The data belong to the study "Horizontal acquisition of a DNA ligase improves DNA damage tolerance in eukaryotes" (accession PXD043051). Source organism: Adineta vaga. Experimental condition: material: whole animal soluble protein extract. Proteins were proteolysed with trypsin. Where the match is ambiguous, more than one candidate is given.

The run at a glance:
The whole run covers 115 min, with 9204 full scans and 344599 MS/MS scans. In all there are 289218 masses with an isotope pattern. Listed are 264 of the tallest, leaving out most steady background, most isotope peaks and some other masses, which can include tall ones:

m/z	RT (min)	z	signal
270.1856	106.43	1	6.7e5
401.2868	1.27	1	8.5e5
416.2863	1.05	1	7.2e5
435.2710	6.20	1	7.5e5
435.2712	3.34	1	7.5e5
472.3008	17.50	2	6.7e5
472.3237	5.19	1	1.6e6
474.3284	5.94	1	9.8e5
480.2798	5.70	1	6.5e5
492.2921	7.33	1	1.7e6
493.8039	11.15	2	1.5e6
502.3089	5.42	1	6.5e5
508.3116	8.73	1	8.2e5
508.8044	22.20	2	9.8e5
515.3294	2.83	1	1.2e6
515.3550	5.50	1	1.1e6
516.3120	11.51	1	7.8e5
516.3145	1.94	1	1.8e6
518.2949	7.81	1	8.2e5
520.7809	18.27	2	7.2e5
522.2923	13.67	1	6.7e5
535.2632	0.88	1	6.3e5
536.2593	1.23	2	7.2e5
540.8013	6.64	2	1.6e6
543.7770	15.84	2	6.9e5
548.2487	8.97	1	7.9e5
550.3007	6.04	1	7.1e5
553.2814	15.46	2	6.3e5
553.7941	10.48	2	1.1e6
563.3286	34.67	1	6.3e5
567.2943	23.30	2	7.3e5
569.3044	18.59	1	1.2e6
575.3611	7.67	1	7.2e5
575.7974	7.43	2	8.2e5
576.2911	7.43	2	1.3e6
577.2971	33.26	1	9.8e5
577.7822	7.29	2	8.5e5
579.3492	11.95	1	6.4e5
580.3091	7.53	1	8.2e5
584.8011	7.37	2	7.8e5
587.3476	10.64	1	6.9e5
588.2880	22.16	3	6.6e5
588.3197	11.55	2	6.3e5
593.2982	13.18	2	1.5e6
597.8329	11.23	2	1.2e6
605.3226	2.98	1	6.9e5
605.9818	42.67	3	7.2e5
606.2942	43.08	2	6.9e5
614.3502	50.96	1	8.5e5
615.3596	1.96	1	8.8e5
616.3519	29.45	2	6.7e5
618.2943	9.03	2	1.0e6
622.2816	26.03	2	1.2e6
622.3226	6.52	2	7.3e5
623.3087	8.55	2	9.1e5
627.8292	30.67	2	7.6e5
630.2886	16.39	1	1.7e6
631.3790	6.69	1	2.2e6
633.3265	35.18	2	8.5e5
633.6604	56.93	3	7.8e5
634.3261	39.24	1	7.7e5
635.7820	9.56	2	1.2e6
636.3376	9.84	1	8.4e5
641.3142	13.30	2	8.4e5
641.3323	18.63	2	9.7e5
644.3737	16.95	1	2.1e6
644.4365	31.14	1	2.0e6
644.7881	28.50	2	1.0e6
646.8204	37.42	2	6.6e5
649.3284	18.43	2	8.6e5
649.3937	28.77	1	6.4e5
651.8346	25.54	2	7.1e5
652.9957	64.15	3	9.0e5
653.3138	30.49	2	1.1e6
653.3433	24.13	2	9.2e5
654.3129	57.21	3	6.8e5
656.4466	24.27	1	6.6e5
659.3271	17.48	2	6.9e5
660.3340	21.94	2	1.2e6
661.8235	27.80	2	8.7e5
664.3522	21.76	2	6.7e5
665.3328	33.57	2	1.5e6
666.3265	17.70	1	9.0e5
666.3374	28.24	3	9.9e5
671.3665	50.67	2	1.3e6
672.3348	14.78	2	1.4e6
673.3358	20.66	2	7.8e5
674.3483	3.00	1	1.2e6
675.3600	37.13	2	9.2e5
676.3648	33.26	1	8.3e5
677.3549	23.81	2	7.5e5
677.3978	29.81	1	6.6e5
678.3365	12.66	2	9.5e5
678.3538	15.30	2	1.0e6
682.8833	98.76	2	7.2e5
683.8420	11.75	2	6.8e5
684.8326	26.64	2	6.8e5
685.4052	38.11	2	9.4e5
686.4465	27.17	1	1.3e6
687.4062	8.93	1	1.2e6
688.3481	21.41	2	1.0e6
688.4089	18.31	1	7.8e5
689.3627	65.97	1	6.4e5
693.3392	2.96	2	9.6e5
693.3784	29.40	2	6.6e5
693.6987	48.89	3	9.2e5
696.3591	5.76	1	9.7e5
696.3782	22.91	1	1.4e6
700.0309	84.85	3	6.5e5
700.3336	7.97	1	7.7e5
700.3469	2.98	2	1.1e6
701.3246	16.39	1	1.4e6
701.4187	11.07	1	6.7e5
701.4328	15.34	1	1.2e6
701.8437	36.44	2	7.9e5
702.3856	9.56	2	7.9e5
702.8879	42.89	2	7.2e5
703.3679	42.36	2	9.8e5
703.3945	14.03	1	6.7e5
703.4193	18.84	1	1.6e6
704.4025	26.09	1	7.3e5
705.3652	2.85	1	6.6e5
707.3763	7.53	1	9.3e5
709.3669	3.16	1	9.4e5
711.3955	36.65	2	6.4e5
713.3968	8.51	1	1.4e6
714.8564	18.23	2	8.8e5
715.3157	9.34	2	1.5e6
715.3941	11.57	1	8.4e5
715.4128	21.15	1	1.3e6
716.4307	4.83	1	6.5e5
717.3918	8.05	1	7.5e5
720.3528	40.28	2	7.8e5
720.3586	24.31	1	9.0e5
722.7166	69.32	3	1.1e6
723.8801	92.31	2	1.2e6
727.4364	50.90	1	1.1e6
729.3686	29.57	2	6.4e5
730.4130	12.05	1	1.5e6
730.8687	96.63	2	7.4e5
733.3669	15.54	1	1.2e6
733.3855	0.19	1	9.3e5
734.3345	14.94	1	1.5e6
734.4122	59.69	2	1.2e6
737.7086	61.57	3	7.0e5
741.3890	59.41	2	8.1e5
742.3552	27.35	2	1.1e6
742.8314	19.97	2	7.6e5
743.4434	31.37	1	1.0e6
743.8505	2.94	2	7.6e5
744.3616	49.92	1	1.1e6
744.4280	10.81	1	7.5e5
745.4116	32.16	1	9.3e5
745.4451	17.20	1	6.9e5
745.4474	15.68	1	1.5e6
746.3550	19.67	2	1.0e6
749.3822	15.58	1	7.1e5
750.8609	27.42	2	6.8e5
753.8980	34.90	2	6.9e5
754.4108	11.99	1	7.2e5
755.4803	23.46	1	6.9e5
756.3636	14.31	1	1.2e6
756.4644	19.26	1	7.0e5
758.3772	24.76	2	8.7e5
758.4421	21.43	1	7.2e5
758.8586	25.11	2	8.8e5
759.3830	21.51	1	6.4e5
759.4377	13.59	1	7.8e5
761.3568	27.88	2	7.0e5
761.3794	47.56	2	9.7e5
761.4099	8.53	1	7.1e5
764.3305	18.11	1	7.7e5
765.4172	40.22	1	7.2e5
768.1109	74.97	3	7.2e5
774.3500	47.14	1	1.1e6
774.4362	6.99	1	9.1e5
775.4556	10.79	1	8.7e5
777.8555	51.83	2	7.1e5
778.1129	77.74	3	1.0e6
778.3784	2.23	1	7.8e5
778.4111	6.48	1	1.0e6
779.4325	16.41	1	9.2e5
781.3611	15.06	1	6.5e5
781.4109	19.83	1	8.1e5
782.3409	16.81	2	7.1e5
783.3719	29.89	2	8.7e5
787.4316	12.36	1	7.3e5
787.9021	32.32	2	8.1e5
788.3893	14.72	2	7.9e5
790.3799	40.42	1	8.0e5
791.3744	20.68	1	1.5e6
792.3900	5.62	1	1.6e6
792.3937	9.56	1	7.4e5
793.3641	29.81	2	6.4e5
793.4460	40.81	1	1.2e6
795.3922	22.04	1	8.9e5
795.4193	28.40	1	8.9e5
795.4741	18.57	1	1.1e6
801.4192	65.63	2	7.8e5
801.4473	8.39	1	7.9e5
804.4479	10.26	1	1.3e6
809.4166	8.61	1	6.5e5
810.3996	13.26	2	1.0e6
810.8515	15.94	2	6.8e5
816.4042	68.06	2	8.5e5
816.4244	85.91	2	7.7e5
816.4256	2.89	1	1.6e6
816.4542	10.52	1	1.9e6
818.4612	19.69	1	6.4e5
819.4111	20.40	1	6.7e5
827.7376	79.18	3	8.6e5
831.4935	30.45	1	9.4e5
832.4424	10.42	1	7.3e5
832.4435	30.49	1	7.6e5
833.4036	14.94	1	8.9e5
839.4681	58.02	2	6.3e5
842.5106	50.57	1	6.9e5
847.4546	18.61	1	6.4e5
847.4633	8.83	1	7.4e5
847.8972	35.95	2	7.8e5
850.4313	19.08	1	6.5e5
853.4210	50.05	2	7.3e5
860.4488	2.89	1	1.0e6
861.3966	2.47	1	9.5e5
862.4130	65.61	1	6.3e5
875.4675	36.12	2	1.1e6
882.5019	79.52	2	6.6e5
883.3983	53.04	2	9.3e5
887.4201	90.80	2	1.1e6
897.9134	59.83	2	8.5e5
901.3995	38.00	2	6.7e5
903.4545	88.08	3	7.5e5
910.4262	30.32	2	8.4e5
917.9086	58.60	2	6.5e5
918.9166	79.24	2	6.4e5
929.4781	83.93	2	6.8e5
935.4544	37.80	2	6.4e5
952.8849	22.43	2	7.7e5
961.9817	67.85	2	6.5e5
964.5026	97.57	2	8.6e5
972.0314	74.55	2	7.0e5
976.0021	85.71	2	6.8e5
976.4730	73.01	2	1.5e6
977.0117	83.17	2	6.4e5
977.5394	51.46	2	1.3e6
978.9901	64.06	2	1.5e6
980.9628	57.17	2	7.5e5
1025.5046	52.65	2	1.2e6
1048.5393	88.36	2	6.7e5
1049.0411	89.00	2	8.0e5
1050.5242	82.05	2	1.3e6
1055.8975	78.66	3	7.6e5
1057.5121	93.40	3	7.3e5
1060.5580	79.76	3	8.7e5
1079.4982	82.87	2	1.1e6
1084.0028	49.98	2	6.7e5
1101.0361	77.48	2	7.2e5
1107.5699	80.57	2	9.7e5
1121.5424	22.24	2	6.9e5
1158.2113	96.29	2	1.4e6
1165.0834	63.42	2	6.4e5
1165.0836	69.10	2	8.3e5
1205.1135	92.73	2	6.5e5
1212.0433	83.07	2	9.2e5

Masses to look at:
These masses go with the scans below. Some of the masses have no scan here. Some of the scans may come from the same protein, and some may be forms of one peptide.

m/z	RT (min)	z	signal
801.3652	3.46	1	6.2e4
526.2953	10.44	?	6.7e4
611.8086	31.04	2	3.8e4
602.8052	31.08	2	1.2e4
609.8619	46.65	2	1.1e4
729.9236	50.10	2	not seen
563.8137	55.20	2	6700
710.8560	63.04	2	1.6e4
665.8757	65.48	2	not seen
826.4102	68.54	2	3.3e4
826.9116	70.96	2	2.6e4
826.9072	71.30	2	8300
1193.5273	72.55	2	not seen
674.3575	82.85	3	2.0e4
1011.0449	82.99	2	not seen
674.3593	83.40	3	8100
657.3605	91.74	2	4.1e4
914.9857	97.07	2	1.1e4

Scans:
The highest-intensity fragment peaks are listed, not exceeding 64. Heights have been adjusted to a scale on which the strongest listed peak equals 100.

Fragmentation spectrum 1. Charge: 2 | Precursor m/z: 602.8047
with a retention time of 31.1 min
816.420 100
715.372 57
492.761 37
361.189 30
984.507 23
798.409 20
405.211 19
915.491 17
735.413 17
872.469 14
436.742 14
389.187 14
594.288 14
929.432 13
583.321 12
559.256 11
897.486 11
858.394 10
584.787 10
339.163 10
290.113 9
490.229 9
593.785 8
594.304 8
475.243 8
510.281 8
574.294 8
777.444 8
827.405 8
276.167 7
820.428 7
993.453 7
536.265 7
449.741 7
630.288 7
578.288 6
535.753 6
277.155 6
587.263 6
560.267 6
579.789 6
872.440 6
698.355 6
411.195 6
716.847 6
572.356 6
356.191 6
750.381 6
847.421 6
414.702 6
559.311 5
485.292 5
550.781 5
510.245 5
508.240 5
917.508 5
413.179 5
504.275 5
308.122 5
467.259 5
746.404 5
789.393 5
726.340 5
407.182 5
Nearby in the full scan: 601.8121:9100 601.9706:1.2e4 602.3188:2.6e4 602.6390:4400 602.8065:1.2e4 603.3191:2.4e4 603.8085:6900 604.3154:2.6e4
Ranked matches: {"GYS[Dehydrated]VTNPVETR": "moderate, 75%", "GYSVT[Dehydrated]NPVETR": "very weak, 15%"}
Source protein: a variant or close relative of Phosphomannomutase (QVE165_LOCUS12248, A0A814DAC0, Adineta steineri)
Ions assigned for the leading candidate: y2 276.167 | b3 290.113 | a4 361.189 | b4 389.187 | y3 405.211 | y8-NH3 2+ 449.741 | b5 490.229 | y9 2+ 492.761 | y4 504.275 | y10 2+ 574.294 | y5-H2O 583.321 | prec-H2O 2+ 593.785 | prec-NH3 2+ 594.288 | y6-NH3 698.355 | y6 715.372 | y7-H2O 798.409 | y7 816.420 | y8-H2O 897.486 | y8 915.491 | b9 929.432 | y9 984.507

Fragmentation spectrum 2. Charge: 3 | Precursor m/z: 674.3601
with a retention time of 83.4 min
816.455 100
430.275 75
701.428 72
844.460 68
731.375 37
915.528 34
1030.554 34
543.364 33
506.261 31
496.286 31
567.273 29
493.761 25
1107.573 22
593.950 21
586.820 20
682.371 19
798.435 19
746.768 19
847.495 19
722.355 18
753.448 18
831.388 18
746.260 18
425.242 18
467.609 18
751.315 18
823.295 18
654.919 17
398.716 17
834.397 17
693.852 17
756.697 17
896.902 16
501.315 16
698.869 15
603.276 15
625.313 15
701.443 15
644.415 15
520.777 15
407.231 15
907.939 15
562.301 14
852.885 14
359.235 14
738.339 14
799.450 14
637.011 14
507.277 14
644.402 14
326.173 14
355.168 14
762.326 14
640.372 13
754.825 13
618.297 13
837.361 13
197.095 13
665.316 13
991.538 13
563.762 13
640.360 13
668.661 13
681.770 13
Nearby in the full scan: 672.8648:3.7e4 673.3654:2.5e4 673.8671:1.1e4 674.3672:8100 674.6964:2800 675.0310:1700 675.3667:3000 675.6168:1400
Ranked matches: {"KLDTIC[Carbamidomethyl]LFDVDGTIALAR": "very strong, 99%"}
Source protein: Phosphomannomutase (QVE165_LOCUS12248, A0A814DAC0, Adineta steineri)
Ions assigned: y3 359.235 | y4 430.275 | y5 543.364 | y6 644.415 | y7 701.428 | b6 731.375 | y8-H2O 798.435 | y8 816.455 | b7 844.460 | y9 915.528 | b8 991.538 | y10 1030.554

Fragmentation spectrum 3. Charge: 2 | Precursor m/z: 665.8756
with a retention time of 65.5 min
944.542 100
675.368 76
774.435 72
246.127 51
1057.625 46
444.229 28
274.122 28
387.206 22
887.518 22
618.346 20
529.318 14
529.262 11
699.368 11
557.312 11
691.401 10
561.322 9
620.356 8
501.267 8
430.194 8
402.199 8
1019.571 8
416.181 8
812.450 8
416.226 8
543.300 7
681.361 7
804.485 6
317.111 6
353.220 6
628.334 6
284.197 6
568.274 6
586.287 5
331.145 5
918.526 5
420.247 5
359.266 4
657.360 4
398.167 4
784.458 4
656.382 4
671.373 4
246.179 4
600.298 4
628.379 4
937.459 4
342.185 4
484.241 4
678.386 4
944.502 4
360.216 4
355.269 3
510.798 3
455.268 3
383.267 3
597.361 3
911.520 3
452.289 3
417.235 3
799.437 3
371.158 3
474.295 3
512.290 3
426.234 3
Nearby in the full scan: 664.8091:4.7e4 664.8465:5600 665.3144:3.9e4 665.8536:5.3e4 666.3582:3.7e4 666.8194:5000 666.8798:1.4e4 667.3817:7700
Ranked matches: {"C[Carbamidomethyl]LIGLVGGSDIVK": "very strong, 99%"}
Source protein: Phosphomannomutase (QVE165_LOCUS12248, A0A814DAC0, Adineta steineri)
Ions assigned: a2 246.127 | y2 246.179 | b2 274.122 | int LIG 284.197 | int GGSD 317.111 | y3 359.266 | int IGLV 383.267 | b3 387.206 | b4 444.229 | y4 474.295 | y11 2+ 529.318 | b5 557.312 | y5 561.322 | y6 618.346 | b6 656.382 | prec-NH3 2+ 657.360 | y7 675.368 | y8 774.435 | y9 887.518 | y10 944.542 | y11 1057.625

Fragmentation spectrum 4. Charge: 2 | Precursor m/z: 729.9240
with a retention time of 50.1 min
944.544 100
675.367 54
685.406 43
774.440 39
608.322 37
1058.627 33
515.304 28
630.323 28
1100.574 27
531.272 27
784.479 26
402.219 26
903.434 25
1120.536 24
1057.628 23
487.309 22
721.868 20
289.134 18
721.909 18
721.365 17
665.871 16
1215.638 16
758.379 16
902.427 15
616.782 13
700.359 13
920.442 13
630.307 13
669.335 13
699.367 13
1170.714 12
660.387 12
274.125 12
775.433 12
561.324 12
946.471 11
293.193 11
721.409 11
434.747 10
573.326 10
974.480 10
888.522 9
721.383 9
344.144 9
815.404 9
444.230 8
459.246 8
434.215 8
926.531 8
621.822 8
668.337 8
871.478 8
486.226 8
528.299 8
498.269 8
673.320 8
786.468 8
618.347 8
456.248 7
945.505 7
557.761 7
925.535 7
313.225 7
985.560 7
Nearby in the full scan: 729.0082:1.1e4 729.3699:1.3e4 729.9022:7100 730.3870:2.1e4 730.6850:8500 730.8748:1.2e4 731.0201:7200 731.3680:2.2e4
Compared with scan 3, the neutral mass is about 128.10 Da heavier. The peaks in common include that scan's y5, y6, y7, y8, y10 and y11. Moved by the same mass: that scan's b2 to 402.219 (b3 here), b3 to 515.304 (b4 here), b5 to 685.406 (b6 here), b6 to 784.479 (b7 here).
Ranked matches: {"KC[Carbamidomethyl]LIGLVGGSDIVK": "very strong, 99%"}
Source protein: Phosphomannomutase (QVE165_LOCUS12248, A0A814DAC0, Adineta steineri)
Ions assigned: int C[Carbamidomethyl]L 274.125 | b2 289.134 | b3 402.219 | int C[Carbamidomethyl]LIG 444.230 | a4 487.309 | b4-NH3 498.269 | b4 515.304 | y5 561.324 | y6 618.347 | y13 2+ 665.871 | y7 675.367 | b6 685.406 | prec-NH3 2+ 721.409 | prec-NH3 2+ isotope 721.909 | y8 774.440 | b7 784.479 | y10-H2O 926.531 | y10 944.544 | b10 985.560 | y11 1057.628 | b11 1100.574 | y12 1170.714

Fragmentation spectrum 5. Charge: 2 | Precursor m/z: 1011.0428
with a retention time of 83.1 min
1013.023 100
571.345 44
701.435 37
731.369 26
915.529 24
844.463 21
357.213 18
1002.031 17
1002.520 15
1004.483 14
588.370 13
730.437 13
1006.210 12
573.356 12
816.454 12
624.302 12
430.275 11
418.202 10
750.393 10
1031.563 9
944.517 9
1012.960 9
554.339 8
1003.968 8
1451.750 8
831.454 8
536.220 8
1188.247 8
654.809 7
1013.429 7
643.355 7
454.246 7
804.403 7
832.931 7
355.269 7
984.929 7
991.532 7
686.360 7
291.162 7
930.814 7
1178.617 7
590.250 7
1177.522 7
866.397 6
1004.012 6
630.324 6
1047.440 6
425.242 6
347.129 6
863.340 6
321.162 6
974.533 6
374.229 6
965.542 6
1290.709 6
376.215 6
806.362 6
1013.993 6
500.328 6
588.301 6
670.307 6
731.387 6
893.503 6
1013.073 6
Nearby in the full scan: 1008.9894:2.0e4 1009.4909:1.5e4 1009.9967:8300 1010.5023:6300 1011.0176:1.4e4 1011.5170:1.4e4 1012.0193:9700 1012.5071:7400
The same neutral mass as scan 2, in a different charge state and at about the same time. The peaks in common include scan 2's b6, b7, b8, y4, y7, y8 and y9.
Ranked matches: {"KLDTIC[Carbamidomethyl]LFDVDGTIALAR": "very strong, 99%"}
Source protein: Phosphomannomutase (QVE165_LOCUS12248, A0A814DAC0, Adineta steineri)
Ions assigned: b3 357.213 | y4 430.275 | int C[Carbamidomethyl]LFD 536.220 | b5 571.345 | y7 701.435 | b6 731.369 | y8 816.454 | y15 2+ 832.931 | b7 844.463 | y9 915.529 | b8 991.532 | prec-H2O 2+ 1002.031 | prec-NH3 2+ 1002.520 | y12 1290.709

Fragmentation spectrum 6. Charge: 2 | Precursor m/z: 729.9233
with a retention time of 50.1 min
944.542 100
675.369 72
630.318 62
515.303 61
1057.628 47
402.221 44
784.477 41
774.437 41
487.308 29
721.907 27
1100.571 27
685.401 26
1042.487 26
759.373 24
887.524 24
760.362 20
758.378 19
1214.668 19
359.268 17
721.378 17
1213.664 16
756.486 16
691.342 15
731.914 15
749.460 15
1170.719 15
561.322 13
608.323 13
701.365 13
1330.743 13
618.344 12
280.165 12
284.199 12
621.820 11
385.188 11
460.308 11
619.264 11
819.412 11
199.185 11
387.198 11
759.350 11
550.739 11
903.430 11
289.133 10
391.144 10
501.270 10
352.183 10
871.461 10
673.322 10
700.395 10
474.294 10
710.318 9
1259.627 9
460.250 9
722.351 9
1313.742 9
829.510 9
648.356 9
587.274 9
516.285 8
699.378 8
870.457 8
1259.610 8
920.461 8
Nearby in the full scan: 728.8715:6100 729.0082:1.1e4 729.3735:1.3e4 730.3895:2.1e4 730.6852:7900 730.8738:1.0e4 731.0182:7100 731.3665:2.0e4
The same precursor as scan 4 and at about the same time. Shared peaks include scan 4's b11, y5, y6, y7, y8, y10, y11 and y12.
Ranked matches: {"KC[Carbamidomethyl]LIGLVGGSDIVK": "very strong, 99%"}
Source protein: Phosphomannomutase (QVE165_LOCUS12248, A0A814DAC0, Adineta steineri)
Ions assigned: int LIG 284.199 | b2 289.133 | y3 359.268 | b3-NH3 385.188 | b3 402.221 | y4 474.294 | a4 487.308 | b4 515.303 | y5 561.322 | y6 618.344 | b13-NH3 2+ 648.356 | y7 675.369 | b6 685.401 | a7 756.486 | y8 774.437 | b7 784.477 | y9 887.524 | y10 944.542 | y11 1057.628 | b11 1100.571 | y12 1170.719 | b12 1213.664 | b12 isotope 1214.668 | y13 1330.743

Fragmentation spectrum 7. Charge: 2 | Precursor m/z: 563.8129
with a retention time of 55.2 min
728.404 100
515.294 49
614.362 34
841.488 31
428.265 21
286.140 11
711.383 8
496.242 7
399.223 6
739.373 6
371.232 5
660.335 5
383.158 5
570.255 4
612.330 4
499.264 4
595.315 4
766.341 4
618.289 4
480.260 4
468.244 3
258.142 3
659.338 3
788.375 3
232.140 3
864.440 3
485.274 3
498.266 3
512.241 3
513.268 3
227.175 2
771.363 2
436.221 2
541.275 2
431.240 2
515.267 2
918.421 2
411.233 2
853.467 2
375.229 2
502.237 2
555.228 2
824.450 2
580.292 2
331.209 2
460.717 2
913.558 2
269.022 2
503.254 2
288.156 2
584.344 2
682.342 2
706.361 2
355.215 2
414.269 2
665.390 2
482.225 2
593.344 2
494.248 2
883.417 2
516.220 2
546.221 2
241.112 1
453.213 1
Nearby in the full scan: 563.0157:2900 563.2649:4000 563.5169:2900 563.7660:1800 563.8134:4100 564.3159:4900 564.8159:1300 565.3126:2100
Ranked matches: {"N[Deamidated]GLINVSPVGR": "strong, 95%"}
Source protein: Phosphomannomutase (QVE165_LOCUS12248, A0A814DAC0, Adineta steineri)
Ions assigned: int LI 227.175 | y2 232.140 | a3 258.142 | b3 286.140 | y3 331.209 | b4 399.223 | y4-NH3 411.233 | y4 428.265 | a5 485.274 | b5-NH3 496.242 | y5-NH3 498.266 | b5 513.268 | y5 515.294 | a6 584.344 | b6-NH3 595.315 | b6 612.330 | y6 614.362 | b7-NH3 682.342 | y7-NH3 711.383 | y7 728.404 | y8 841.488

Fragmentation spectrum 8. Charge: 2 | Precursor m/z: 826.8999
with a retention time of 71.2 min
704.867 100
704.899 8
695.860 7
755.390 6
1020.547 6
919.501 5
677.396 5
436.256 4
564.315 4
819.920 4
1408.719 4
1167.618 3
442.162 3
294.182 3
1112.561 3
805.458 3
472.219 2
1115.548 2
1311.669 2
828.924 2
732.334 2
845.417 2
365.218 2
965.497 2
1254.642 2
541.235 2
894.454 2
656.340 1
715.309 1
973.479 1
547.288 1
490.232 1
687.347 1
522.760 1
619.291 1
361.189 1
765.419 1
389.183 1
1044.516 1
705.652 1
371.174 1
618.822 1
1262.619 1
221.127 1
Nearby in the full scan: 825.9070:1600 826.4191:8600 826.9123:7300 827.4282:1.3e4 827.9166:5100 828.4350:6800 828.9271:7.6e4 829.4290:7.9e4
Ranked matches: {"YDYVFAEN[Deamidated]GLVAYK": "very weak, 30%"}
Source protein: Phosphomannomutase (QVE165_LOCUS12248, A0A814DAC0, Adineta steineri), if the peptide is right
Ions assigned: b3 442.162 | b4 541.235 | y7 765.419 | y8 894.454 | y9 965.497 | y10 1112.561

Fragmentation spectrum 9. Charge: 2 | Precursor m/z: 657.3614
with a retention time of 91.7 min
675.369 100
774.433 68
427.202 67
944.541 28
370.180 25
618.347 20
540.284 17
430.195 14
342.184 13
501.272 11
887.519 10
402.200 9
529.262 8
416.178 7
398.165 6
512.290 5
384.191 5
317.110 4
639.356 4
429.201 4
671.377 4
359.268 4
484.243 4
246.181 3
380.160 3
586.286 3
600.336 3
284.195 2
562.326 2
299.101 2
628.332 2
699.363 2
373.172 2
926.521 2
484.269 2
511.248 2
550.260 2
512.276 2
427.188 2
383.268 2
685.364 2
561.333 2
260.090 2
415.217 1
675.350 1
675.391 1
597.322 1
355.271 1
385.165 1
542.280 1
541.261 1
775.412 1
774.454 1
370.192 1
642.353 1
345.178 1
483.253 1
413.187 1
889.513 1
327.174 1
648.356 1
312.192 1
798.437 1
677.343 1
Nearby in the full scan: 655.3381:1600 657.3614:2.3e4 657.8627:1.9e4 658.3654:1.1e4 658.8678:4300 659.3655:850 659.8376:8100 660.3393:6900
Compared with scan 3, the neutral mass is about 17.03 Da lighter. Recurring here: scan 3's y2, y3, y5, y6, y7, y8, y9 and y10. Moved by the same mass: that scan's b3 to 370.180, b4 to 427.202, b5 to 540.284, b6 to 639.356.
Ranked matches: {"C[Pyro-carbamidomethyl]LIGLVGGSDIVK": "moderate, 70%"}
Source protein: Phosphomannomutase (QVE165_LOCUS12248, A0A814DAC0, Adineta steineri), if the peptide is right
Ions assigned: y2 246.181 | int GSD 260.090 | int LIG 284.195 | int GGSD 317.110 | a3 342.184 | y3 359.268 | b3 370.180 | int GSDI 373.172 | int IGLV 383.268 | int SDIV 415.217 | b4 427.202 | a5 512.290 | b5 540.284 | y5 561.333 | y6-H2O 600.336 | y6 618.347 | b6 639.356 | prec-H2O 2+ 648.356 | y7 675.369 | y8 774.433 | y9 887.519 | y10-H2O 926.521 | y10 944.541

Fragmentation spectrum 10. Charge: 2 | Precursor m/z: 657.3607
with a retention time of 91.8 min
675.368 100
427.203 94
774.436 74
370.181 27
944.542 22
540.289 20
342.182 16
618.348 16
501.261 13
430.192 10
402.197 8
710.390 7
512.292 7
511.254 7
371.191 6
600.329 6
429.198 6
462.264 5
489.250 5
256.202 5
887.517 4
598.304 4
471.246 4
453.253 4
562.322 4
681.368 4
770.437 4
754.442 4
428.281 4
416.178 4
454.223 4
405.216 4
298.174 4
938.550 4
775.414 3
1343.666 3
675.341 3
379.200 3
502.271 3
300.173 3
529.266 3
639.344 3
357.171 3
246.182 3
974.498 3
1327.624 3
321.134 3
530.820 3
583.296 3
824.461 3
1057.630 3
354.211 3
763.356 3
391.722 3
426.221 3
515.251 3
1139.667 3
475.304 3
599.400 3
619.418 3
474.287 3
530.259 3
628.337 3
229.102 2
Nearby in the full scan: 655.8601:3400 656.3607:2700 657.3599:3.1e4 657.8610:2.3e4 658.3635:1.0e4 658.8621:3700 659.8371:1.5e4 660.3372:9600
Relative to scan 3, the neutral mass is about 17.03 Da lighter. Shared peaks include scan 3's y2, y4, y6, y7, y8, y9, y10 and y11. Shifted by that mass: that scan's b3 to 370.181, b4 to 427.203, b5 to 540.289.
Ranked matches: {"C[Pyro-carbamidomethyl]LIGLVGGSDIVK": "moderate, 75%"}
Source protein: Phosphomannomutase (QVE165_LOCUS12248, A0A814DAC0, Adineta steineri), if the peptide is right
Ions assigned: a2 229.102 | y2 246.182 | a3 342.182 | b3 370.181 | b4 427.203 | y4 474.287 | a5 512.292 | b5 540.289 | y6-H2O 600.329 | y6 618.348 | y7 675.368 | y8 774.436 | y9 887.517 | y10 944.542 | y11 1057.630

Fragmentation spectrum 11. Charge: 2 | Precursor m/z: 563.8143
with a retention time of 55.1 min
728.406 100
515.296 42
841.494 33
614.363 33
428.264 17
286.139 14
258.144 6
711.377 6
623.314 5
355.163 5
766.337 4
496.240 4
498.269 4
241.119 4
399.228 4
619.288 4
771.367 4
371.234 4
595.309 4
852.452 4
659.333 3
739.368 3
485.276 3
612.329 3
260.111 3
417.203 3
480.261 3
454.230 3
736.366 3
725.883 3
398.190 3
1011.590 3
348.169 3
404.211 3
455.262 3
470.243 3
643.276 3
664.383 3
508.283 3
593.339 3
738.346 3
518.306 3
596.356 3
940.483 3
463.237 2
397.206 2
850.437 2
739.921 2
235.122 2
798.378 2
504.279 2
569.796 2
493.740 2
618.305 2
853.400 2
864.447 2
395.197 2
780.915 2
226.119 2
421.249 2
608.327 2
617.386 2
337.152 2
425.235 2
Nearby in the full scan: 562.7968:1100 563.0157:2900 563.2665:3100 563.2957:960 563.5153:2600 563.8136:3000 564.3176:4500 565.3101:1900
Same precursor as scan 7 and at about the same time. Recurring here: scan 7's b3, b4, b6, y4, y5, y6, y7 and y8.
Ranked matches: {"N[Deamidated]GLINVSPVGR": "very strong, 98%"}
Source protein: Phosphomannomutase (QVE165_LOCUS12248, A0A814DAC0, Adineta steineri)
Ions assigned: a3 258.144 | b3 286.139 | b4 399.228 | y8 2+ 421.249 | y4 428.264 | b5-NH3 496.240 | y5-NH3 498.269 | y5 515.296 | b6-NH3 595.309 | y6-H2O 596.356 | b6 612.329 | y6 614.363 | y7-NH3 711.377 | y7 728.406 | y8 841.494 | y10 1011.590

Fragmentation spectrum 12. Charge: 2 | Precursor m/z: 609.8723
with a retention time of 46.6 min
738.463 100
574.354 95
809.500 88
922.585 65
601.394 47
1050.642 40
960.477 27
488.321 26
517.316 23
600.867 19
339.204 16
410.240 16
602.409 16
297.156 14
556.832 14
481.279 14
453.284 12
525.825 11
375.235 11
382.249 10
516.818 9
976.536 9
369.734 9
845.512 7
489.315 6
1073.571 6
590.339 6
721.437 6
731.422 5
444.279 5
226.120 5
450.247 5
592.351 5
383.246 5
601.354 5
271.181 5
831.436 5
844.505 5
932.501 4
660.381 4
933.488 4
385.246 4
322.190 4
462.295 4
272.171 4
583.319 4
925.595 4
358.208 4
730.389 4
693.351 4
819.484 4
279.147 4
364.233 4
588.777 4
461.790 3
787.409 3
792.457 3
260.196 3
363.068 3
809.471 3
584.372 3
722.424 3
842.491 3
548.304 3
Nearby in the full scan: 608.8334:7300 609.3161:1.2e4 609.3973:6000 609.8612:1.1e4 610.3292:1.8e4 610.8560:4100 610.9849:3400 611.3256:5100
Ranked matches: {"APQLAHIISLR": "very strong, 99%"}
Source protein: phosphoenolpyruvate carboxylase (EDS130_LOCUS6421, A0A813UR27, Adineta ricciae)
Ions assigned: int PQ 226.120 | b3-H2O 279.147 | b3 297.156 | int LAH 322.190 | int PQL 339.204 | y3-NH3 358.208 | int HII 364.233 | y6 2+ 369.734 | y3 375.235 | a4 382.249 | b4 410.240 | int QLAH 450.247 | y8-NH3 2+ 453.284 | b5 481.279 | y4 488.321 | y9-H2O 2+ 516.818 | y9-NH3 2+ 517.316 | y9 2+ 525.825 | y10 2+ 574.354 | y5-NH3 584.372 | prec-H2O 2+ 600.867 | prec-NH3 2+ 601.354 | int PQLAHI 660.381 | y6-NH3 721.437 | b7 731.422 | y6 738.463 | y7 809.500 | b8 844.505 | y8 922.585 | y9 1050.642

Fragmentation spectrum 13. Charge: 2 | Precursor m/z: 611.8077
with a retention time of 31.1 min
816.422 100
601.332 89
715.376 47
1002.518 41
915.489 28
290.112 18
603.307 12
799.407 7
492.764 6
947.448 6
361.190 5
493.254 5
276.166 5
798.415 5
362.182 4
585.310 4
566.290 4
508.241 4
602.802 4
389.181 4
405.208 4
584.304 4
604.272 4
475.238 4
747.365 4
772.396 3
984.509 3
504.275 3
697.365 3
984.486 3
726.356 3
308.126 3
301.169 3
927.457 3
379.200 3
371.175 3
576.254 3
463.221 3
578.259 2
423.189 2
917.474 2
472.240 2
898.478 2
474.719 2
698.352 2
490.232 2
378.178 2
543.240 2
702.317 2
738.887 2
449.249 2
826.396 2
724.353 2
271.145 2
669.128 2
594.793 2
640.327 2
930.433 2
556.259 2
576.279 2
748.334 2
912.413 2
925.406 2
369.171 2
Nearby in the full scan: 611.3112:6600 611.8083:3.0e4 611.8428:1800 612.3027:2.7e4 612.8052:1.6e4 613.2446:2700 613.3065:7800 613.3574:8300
Ranked matches: {"GYSVTNPVETR": "very strong, 99%"}
Source protein: a variant or close relative of Phosphomannomutase (QVE165_LOCUS12248, A0A814DAC0, Adineta steineri)
Ions assigned: y2 276.166 | b3-H2O 290.112 | y5 2+ 301.169 | b3 308.126 | b4-H2O 389.181 | y3 405.208 | b5-H2O 490.232 | y9-H2O 2+ 492.764 | y9-NH3 2+ 493.254 | y4 504.275 | b5 508.241 | y5-NH3 584.304 | y5 601.332 | prec-H2O 2+ 602.802 | b6-H2O 604.272 | y6-H2O 697.365 | y6-NH3 698.352 | b7-NH3 702.317 | y6 715.376 | y7-H2O 798.415 | y7 816.422 | y8 915.489 | b9 947.448 | y9-H2O 984.509 | y9 1002.518

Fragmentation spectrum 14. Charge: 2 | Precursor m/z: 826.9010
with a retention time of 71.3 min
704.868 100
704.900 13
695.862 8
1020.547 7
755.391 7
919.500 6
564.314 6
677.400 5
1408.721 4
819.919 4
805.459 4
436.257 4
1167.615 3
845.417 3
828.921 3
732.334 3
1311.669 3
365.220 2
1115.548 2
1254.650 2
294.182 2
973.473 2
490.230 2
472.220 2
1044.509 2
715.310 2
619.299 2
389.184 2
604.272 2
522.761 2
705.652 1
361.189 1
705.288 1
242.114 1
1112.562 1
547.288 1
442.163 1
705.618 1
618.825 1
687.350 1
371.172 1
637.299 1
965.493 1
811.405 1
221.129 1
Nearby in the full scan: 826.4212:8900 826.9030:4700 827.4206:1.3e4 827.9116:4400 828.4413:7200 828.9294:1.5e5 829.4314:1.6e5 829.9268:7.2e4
Ranked matches: unknown

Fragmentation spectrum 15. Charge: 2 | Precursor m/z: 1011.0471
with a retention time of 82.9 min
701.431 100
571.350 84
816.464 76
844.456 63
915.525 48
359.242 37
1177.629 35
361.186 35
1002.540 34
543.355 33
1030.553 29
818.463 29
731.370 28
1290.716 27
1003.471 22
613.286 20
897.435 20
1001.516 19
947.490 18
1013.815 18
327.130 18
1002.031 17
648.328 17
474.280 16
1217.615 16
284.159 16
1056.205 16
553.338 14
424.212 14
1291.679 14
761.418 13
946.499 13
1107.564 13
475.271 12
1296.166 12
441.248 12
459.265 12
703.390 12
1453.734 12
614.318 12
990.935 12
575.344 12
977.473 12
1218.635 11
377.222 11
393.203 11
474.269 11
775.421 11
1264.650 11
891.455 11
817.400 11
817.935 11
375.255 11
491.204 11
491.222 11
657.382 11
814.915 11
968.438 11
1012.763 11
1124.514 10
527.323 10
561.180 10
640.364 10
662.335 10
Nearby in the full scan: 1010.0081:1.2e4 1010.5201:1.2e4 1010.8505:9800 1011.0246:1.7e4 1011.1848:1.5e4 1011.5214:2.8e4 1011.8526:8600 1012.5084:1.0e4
Same precursor as scan 5 and at about the same time. Shared peaks include that scan's b5, b6, b7, y7, y8, y9 and y12.
Ranked matches: {"KLDTIC[Carbamidomethyl]LFDVDGTIALAR": "very strong, 99%"}
Source protein: Phosphomannomutase (QVE165_LOCUS12248, A0A814DAC0, Adineta steineri)
Ions assigned: y3 359.242 | y5 543.355 | b5-H2O 553.338 | b5 571.350 | y7 701.431 | b6 731.370 | y8 816.464 | b7 844.456 | y9 915.525 | prec-H2O 2+ 1002.031 | prec-NH3 2+ 1002.540 | y10 1030.553 | y11 1177.629 | y12 1290.716

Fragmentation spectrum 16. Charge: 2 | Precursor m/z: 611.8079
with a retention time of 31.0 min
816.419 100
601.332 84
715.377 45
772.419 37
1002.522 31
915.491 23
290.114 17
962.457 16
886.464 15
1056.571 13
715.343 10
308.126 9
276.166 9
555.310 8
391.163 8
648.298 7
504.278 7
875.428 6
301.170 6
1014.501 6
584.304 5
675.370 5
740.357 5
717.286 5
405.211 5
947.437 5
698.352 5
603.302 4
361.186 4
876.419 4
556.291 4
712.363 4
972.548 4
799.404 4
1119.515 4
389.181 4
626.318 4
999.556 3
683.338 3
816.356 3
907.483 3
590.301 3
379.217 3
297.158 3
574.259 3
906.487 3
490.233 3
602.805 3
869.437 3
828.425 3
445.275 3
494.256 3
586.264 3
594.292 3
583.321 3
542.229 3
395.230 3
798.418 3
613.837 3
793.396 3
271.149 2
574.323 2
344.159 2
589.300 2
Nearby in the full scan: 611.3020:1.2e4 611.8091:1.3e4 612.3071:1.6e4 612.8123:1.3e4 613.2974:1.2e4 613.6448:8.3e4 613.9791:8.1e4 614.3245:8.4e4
The same precursor as scan 13 and at about the same time. Recurring here: scan 13's y3, y4, y5, y5 2+, y6, y7, y8 and y9.
Ranked matches: {"GYSVTNPVETR": "very strong, 99%"}
Source protein: a variant or close relative of Phosphomannomutase (QVE165_LOCUS12248, A0A814DAC0, Adineta steineri)
Ions assigned: y2 276.166 | b3-H2O 290.114 | y5 2+ 301.170 | b3 308.126 | b4-H2O 389.181 | y3 405.211 | b5-H2O 490.233 | y4 504.278 | y5-H2O 583.321 | y5-NH3 584.304 | y5 601.332 | prec-H2O 2+ 602.805 | prec-NH3 2+ 603.302 | y6-NH3 698.352 | y6 715.377 | y7-H2O 798.418 | y7-NH3 799.404 | y7 816.419 | y8 915.491 | b9 947.437 | y9 1002.522

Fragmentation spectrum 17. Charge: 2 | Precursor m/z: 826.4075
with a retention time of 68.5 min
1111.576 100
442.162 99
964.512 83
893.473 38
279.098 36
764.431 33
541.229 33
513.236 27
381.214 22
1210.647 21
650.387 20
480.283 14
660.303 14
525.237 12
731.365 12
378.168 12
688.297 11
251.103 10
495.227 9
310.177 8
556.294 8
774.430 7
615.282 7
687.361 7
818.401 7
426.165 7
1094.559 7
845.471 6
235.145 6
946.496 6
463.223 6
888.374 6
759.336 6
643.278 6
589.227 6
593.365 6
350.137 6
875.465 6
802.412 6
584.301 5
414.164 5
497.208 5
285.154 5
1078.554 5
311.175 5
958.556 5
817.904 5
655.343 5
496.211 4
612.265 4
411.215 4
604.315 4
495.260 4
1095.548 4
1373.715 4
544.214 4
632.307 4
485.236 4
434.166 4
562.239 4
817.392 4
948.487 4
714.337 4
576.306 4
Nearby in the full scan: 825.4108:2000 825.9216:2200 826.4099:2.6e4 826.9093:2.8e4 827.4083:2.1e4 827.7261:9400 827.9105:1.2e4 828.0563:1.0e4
Ranked matches: {"YDYVFAENGLVAYK": "very strong, 99%"}
Source protein: Phosphomannomutase (QVE165_LOCUS12248, A0A814DAC0, Adineta steineri)
Ions assigned: a2 251.103 | b2 279.098 | int NGL 285.154 | y2 310.177 | int DYV 378.168 | y3 381.214 | a3 414.164 | b3 442.162 | y4 480.283 | a4 513.236 | int DYVF 525.237 | b4 541.229 | y10 2+ 556.294 | y5 593.365 | y6 650.387 | a5 660.303 | y12 2+ 687.361 | b5 688.297 | b6 759.336 | y7 764.431 | prec-H2O 2+ 817.392 | y8-H2O 875.465 | b7 888.374 | y8 893.473 | y9-H2O 946.496 | y9 964.512 | y10-NH3 1094.559 | y10 1111.576 | y11 1210.647 | y12 1373.715

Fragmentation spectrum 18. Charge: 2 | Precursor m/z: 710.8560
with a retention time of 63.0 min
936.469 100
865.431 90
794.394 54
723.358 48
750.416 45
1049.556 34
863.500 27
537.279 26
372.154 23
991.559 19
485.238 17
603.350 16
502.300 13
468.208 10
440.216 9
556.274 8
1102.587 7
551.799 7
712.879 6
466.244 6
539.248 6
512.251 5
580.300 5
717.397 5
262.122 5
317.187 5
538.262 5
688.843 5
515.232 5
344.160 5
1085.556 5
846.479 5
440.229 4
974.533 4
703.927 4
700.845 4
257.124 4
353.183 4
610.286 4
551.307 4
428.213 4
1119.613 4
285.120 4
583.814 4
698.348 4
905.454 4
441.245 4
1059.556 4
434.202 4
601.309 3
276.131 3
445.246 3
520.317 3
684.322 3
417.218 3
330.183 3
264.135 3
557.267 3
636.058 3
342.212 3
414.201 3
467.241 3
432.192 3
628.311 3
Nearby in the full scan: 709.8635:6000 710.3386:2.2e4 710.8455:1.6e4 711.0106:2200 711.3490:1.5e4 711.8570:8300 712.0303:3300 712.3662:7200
Ranked matches: {"DAGQLAAAWAQYR": "very strong, 99%"}
Source protein: phosphoenolpyruvate carboxylase (EDS130_LOCUS6421, A0A813UR27, Adineta ricciae)
Ions assigned: int AGQ 257.124 | b4 372.154 | y3 466.244 | b5-NH3 468.208 | b5 485.238 | y4 537.279 | b6-H2O 538.262 | b6-NH3 539.248 | b6 556.274 | b7-NH3 610.286 | b8 698.348 | y5 723.358 | y6 794.394 | y7 865.431 | y8 936.469 | y9 1049.556

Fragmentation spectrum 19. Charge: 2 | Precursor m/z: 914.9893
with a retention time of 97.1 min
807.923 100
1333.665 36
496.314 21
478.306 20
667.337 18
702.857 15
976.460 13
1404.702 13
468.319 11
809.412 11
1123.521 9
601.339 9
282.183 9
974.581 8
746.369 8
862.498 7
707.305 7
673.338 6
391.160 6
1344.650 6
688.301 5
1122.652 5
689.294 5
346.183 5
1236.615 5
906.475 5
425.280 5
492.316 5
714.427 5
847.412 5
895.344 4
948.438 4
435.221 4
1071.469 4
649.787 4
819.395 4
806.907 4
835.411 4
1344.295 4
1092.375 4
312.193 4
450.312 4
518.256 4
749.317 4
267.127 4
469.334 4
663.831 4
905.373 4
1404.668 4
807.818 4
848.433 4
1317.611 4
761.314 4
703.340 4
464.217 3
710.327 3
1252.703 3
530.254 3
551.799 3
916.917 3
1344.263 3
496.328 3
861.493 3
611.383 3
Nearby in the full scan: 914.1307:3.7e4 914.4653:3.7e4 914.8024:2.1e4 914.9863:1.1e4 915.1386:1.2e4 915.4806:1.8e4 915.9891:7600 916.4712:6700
Ranked matches: {"TLPIAPLFETLDDLDR": "very strong, 99%"}
Source protein: phosphoenolpyruvate carboxylase (EDS130_LOCUS6421, A0A813UR27, Adineta ricciae)
Ions assigned: int PIA 282.183 | b3 312.193 | b4 425.280 | a5 468.319 | b5-H2O 478.306 | int PIAPL 492.316 | b5 496.314 | y4 518.256 | y11 2+ 667.337 | y12 2+ 702.857 | y6 746.369 | y14 2+ 807.923 | y7 847.412 | prec-NH3 2+ 906.475 | y8 976.460 | y9 1123.521 | y10 1236.615 | y11 1333.665 | y12 1404.702

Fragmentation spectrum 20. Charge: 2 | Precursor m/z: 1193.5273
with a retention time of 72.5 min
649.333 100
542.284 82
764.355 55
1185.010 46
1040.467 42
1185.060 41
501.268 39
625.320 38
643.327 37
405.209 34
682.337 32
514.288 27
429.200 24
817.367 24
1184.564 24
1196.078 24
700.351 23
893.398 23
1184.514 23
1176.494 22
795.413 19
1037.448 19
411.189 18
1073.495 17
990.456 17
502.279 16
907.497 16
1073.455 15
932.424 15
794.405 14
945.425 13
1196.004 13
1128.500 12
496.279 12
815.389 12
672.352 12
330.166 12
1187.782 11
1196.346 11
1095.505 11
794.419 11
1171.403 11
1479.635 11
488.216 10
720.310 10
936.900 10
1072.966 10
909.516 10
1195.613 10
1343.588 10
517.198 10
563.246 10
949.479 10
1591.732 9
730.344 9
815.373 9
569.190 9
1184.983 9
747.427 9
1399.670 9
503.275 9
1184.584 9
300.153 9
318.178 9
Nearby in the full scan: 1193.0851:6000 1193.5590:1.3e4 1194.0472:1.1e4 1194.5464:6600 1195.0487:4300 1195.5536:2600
Ranked matches: {"C[Carbamidomethyl]ILDELTDNGKM[Oxidation]SEDIMSNGK": "weak, 55%"}
Source protein: GRIP domain-containing protein (XAT740_LOCUS26979, A0A815B2X4, Adineta ricciae), if the peptide is right
Ions assigned: y3 318.178 | int LTD 330.166 | y4 405.209 | y6 649.333 | y7 764.355 | y8 893.398 | prec-H2O 2+ 1184.514 | prec-NH3 2+ 1185.010

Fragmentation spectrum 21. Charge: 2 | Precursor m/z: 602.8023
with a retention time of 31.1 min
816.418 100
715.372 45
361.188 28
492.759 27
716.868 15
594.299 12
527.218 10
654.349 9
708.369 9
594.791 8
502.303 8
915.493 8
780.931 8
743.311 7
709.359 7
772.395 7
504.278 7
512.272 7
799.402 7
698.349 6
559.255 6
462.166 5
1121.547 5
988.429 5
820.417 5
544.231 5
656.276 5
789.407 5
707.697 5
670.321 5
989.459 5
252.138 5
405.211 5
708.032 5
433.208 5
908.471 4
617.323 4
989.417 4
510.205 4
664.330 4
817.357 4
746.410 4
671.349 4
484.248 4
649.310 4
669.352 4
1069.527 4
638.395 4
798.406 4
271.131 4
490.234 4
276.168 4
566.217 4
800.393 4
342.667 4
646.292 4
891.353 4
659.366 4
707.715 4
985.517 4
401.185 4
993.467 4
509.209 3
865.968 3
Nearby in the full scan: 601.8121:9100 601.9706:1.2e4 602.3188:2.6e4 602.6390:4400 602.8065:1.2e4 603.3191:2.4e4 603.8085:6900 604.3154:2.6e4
Relative to scan 13, this peptide measures about 18.01 Da lighter. Recurring here: that scan's y2, y3, y4, y6, y7 and y8. Moved by the same mass: that scan's b5 to 490.234.
Ranked matches: {"GYS[Dehydrated]VTNPVETR": "strong, 90%"}
Source protein: a variant or close relative of Phosphomannomutase (QVE165_LOCUS12248, A0A814DAC0, Adineta steineri)
Ions assigned: y2 276.168 | y3 405.211 | int YS[Dehydrated]VT 433.208 | y9-NH3 2+ 484.248 | b5 490.234 | y9 2+ 492.759 | y4 504.278 | prec-NH3 2+ 594.299 | y6-NH3 698.349 | y6 715.372 | a8 772.395 | y7-H2O 798.406 | y7-NH3 799.402 | b8 800.393 | y7 816.418 | y8 915.493

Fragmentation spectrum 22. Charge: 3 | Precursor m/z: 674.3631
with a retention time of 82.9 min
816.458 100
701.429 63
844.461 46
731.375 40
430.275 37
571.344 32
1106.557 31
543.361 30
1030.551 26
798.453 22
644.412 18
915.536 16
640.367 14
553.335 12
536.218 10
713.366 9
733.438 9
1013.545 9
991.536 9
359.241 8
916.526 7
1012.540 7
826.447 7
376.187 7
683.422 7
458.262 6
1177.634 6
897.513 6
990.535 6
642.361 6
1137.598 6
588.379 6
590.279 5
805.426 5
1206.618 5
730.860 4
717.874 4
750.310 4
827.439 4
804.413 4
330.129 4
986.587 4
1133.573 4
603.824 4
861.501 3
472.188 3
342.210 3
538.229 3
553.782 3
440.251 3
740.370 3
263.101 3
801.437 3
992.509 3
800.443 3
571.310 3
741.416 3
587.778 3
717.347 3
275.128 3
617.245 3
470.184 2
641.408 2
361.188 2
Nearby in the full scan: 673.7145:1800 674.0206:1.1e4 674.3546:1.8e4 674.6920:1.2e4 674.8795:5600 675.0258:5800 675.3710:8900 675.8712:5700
The same neutral mass as scan 5, at another charge and at about the same time. The peaks in common include scan 5's b5, b6, b7, b8, y4, y7, y8 and y9.
Ranked matches: {"KLDTIC[Carbamidomethyl]LFDVDGTIALAR": "very strong, 99%"}
Source protein: Phosphomannomutase (QVE165_LOCUS12248, A0A814DAC0, Adineta steineri)
Ions assigned: int FD 263.101 | int DVD 330.129 | y3-NH3 342.210 | y3 359.241 | int LFD 376.187 | y4 430.275 | b4-H2O 440.251 | b4 458.262 | int C[Carbamidomethyl]LFD 536.218 | y5 543.361 | b5-H2O 553.335 | b9 2+ 553.782 | b5 571.344 | y6 644.412 | y7-H2O 683.422 | y7 701.429 | b6-H2O 713.366 | b13-H2O 2+ 730.860 | b6 731.375 | y8-H2O 798.453 | y8 816.458 | b7-H2O 826.447 | b7-NH3 827.439 | b7 844.461 | y9-H2O 897.513 | y9 915.536 | b8 991.536 | y10-H2O 1012.540 | y10-H2O isotope 1013.545 | y10 1030.551 | b9 1106.557 | y11 1177.634

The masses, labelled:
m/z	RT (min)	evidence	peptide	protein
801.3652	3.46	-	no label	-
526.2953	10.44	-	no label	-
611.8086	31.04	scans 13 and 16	GYSVTNPVETR	a variant or close relative of Phosphomannomutase (A0A814DAC0)
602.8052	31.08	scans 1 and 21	GYS[Dehydrated]VTNPVETR	a variant or close relative of Phosphomannomutase (A0A814DAC0)
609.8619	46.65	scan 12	APQLAHIISLR	phosphoenolpyruvate carboxylase (A0A813UR27)
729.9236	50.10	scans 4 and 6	KC[Carbamidomethyl]LIGLVGGSDIVK	Phosphomannomutase (A0A814DAC0)
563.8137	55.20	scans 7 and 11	N[Deamidated]GLINVSPVGR	Phosphomannomutase (A0A814DAC0)
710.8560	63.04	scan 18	DAGQLAAAWAQYR	phosphoenolpyruvate carboxylase (A0A813UR27)
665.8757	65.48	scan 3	C[Carbamidomethyl]LIGLVGGSDIVK	Phosphomannomutase (A0A814DAC0)
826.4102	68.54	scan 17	YDYVFAENGLVAYK	Phosphomannomutase (A0A814DAC0)
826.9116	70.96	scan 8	YDYVFAEN[Deamidated]GLVAYK (only a guess)	Phosphomannomutase (A0A814DAC0), if the peptide is right
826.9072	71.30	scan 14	no label	-
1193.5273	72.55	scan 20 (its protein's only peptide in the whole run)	C[Carbamidomethyl]ILDELTDNGKM[Oxidation]SEDIMSNGK (uncertain)	GRIP domain-containing protein (A0A815B2X4), if the peptide is right (rests on one peptide)
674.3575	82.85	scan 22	KLDTIC[Carbamidomethyl]LFDVDGTIALAR	Phosphomannomutase (A0A814DAC0)
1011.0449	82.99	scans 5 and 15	KLDTIC[Carbamidomethyl]LFDVDGTIALAR	Phosphomannomutase (A0A814DAC0)
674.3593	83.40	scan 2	KLDTIC[Carbamidomethyl]LFDVDGTIALAR	Phosphomannomutase (A0A814DAC0)
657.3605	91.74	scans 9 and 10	C[Pyro-carbamidomethyl]LIGLVGGSDIVK (uncertain)	Phosphomannomutase (A0A814DAC0), if the peptide is right
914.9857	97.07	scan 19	TLPIAPLFETLDDLDR	phosphoenolpyruvate carboxylase (A0A813UR27)

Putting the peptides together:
- Scans 1, 2, 3, 4, 5, 6, 7, 11, 13, 15, 16, 17, 21 and 22: 6 peptides of Phosphomannomutase (QVE165_LOCUS12248, A0A814DAC0, Adineta steineri) or of its close relatives. Scans 8, 9 and 10 may belong here too.
- Scans 12, 18 and 19: 3 peptides of phosphoenolpyruvate carboxylase (EDS130_LOCUS6421, A0A813UR27, Adineta ricciae). These scans cover residues 555-570, 604-616 and 883-893 of its 942 residues.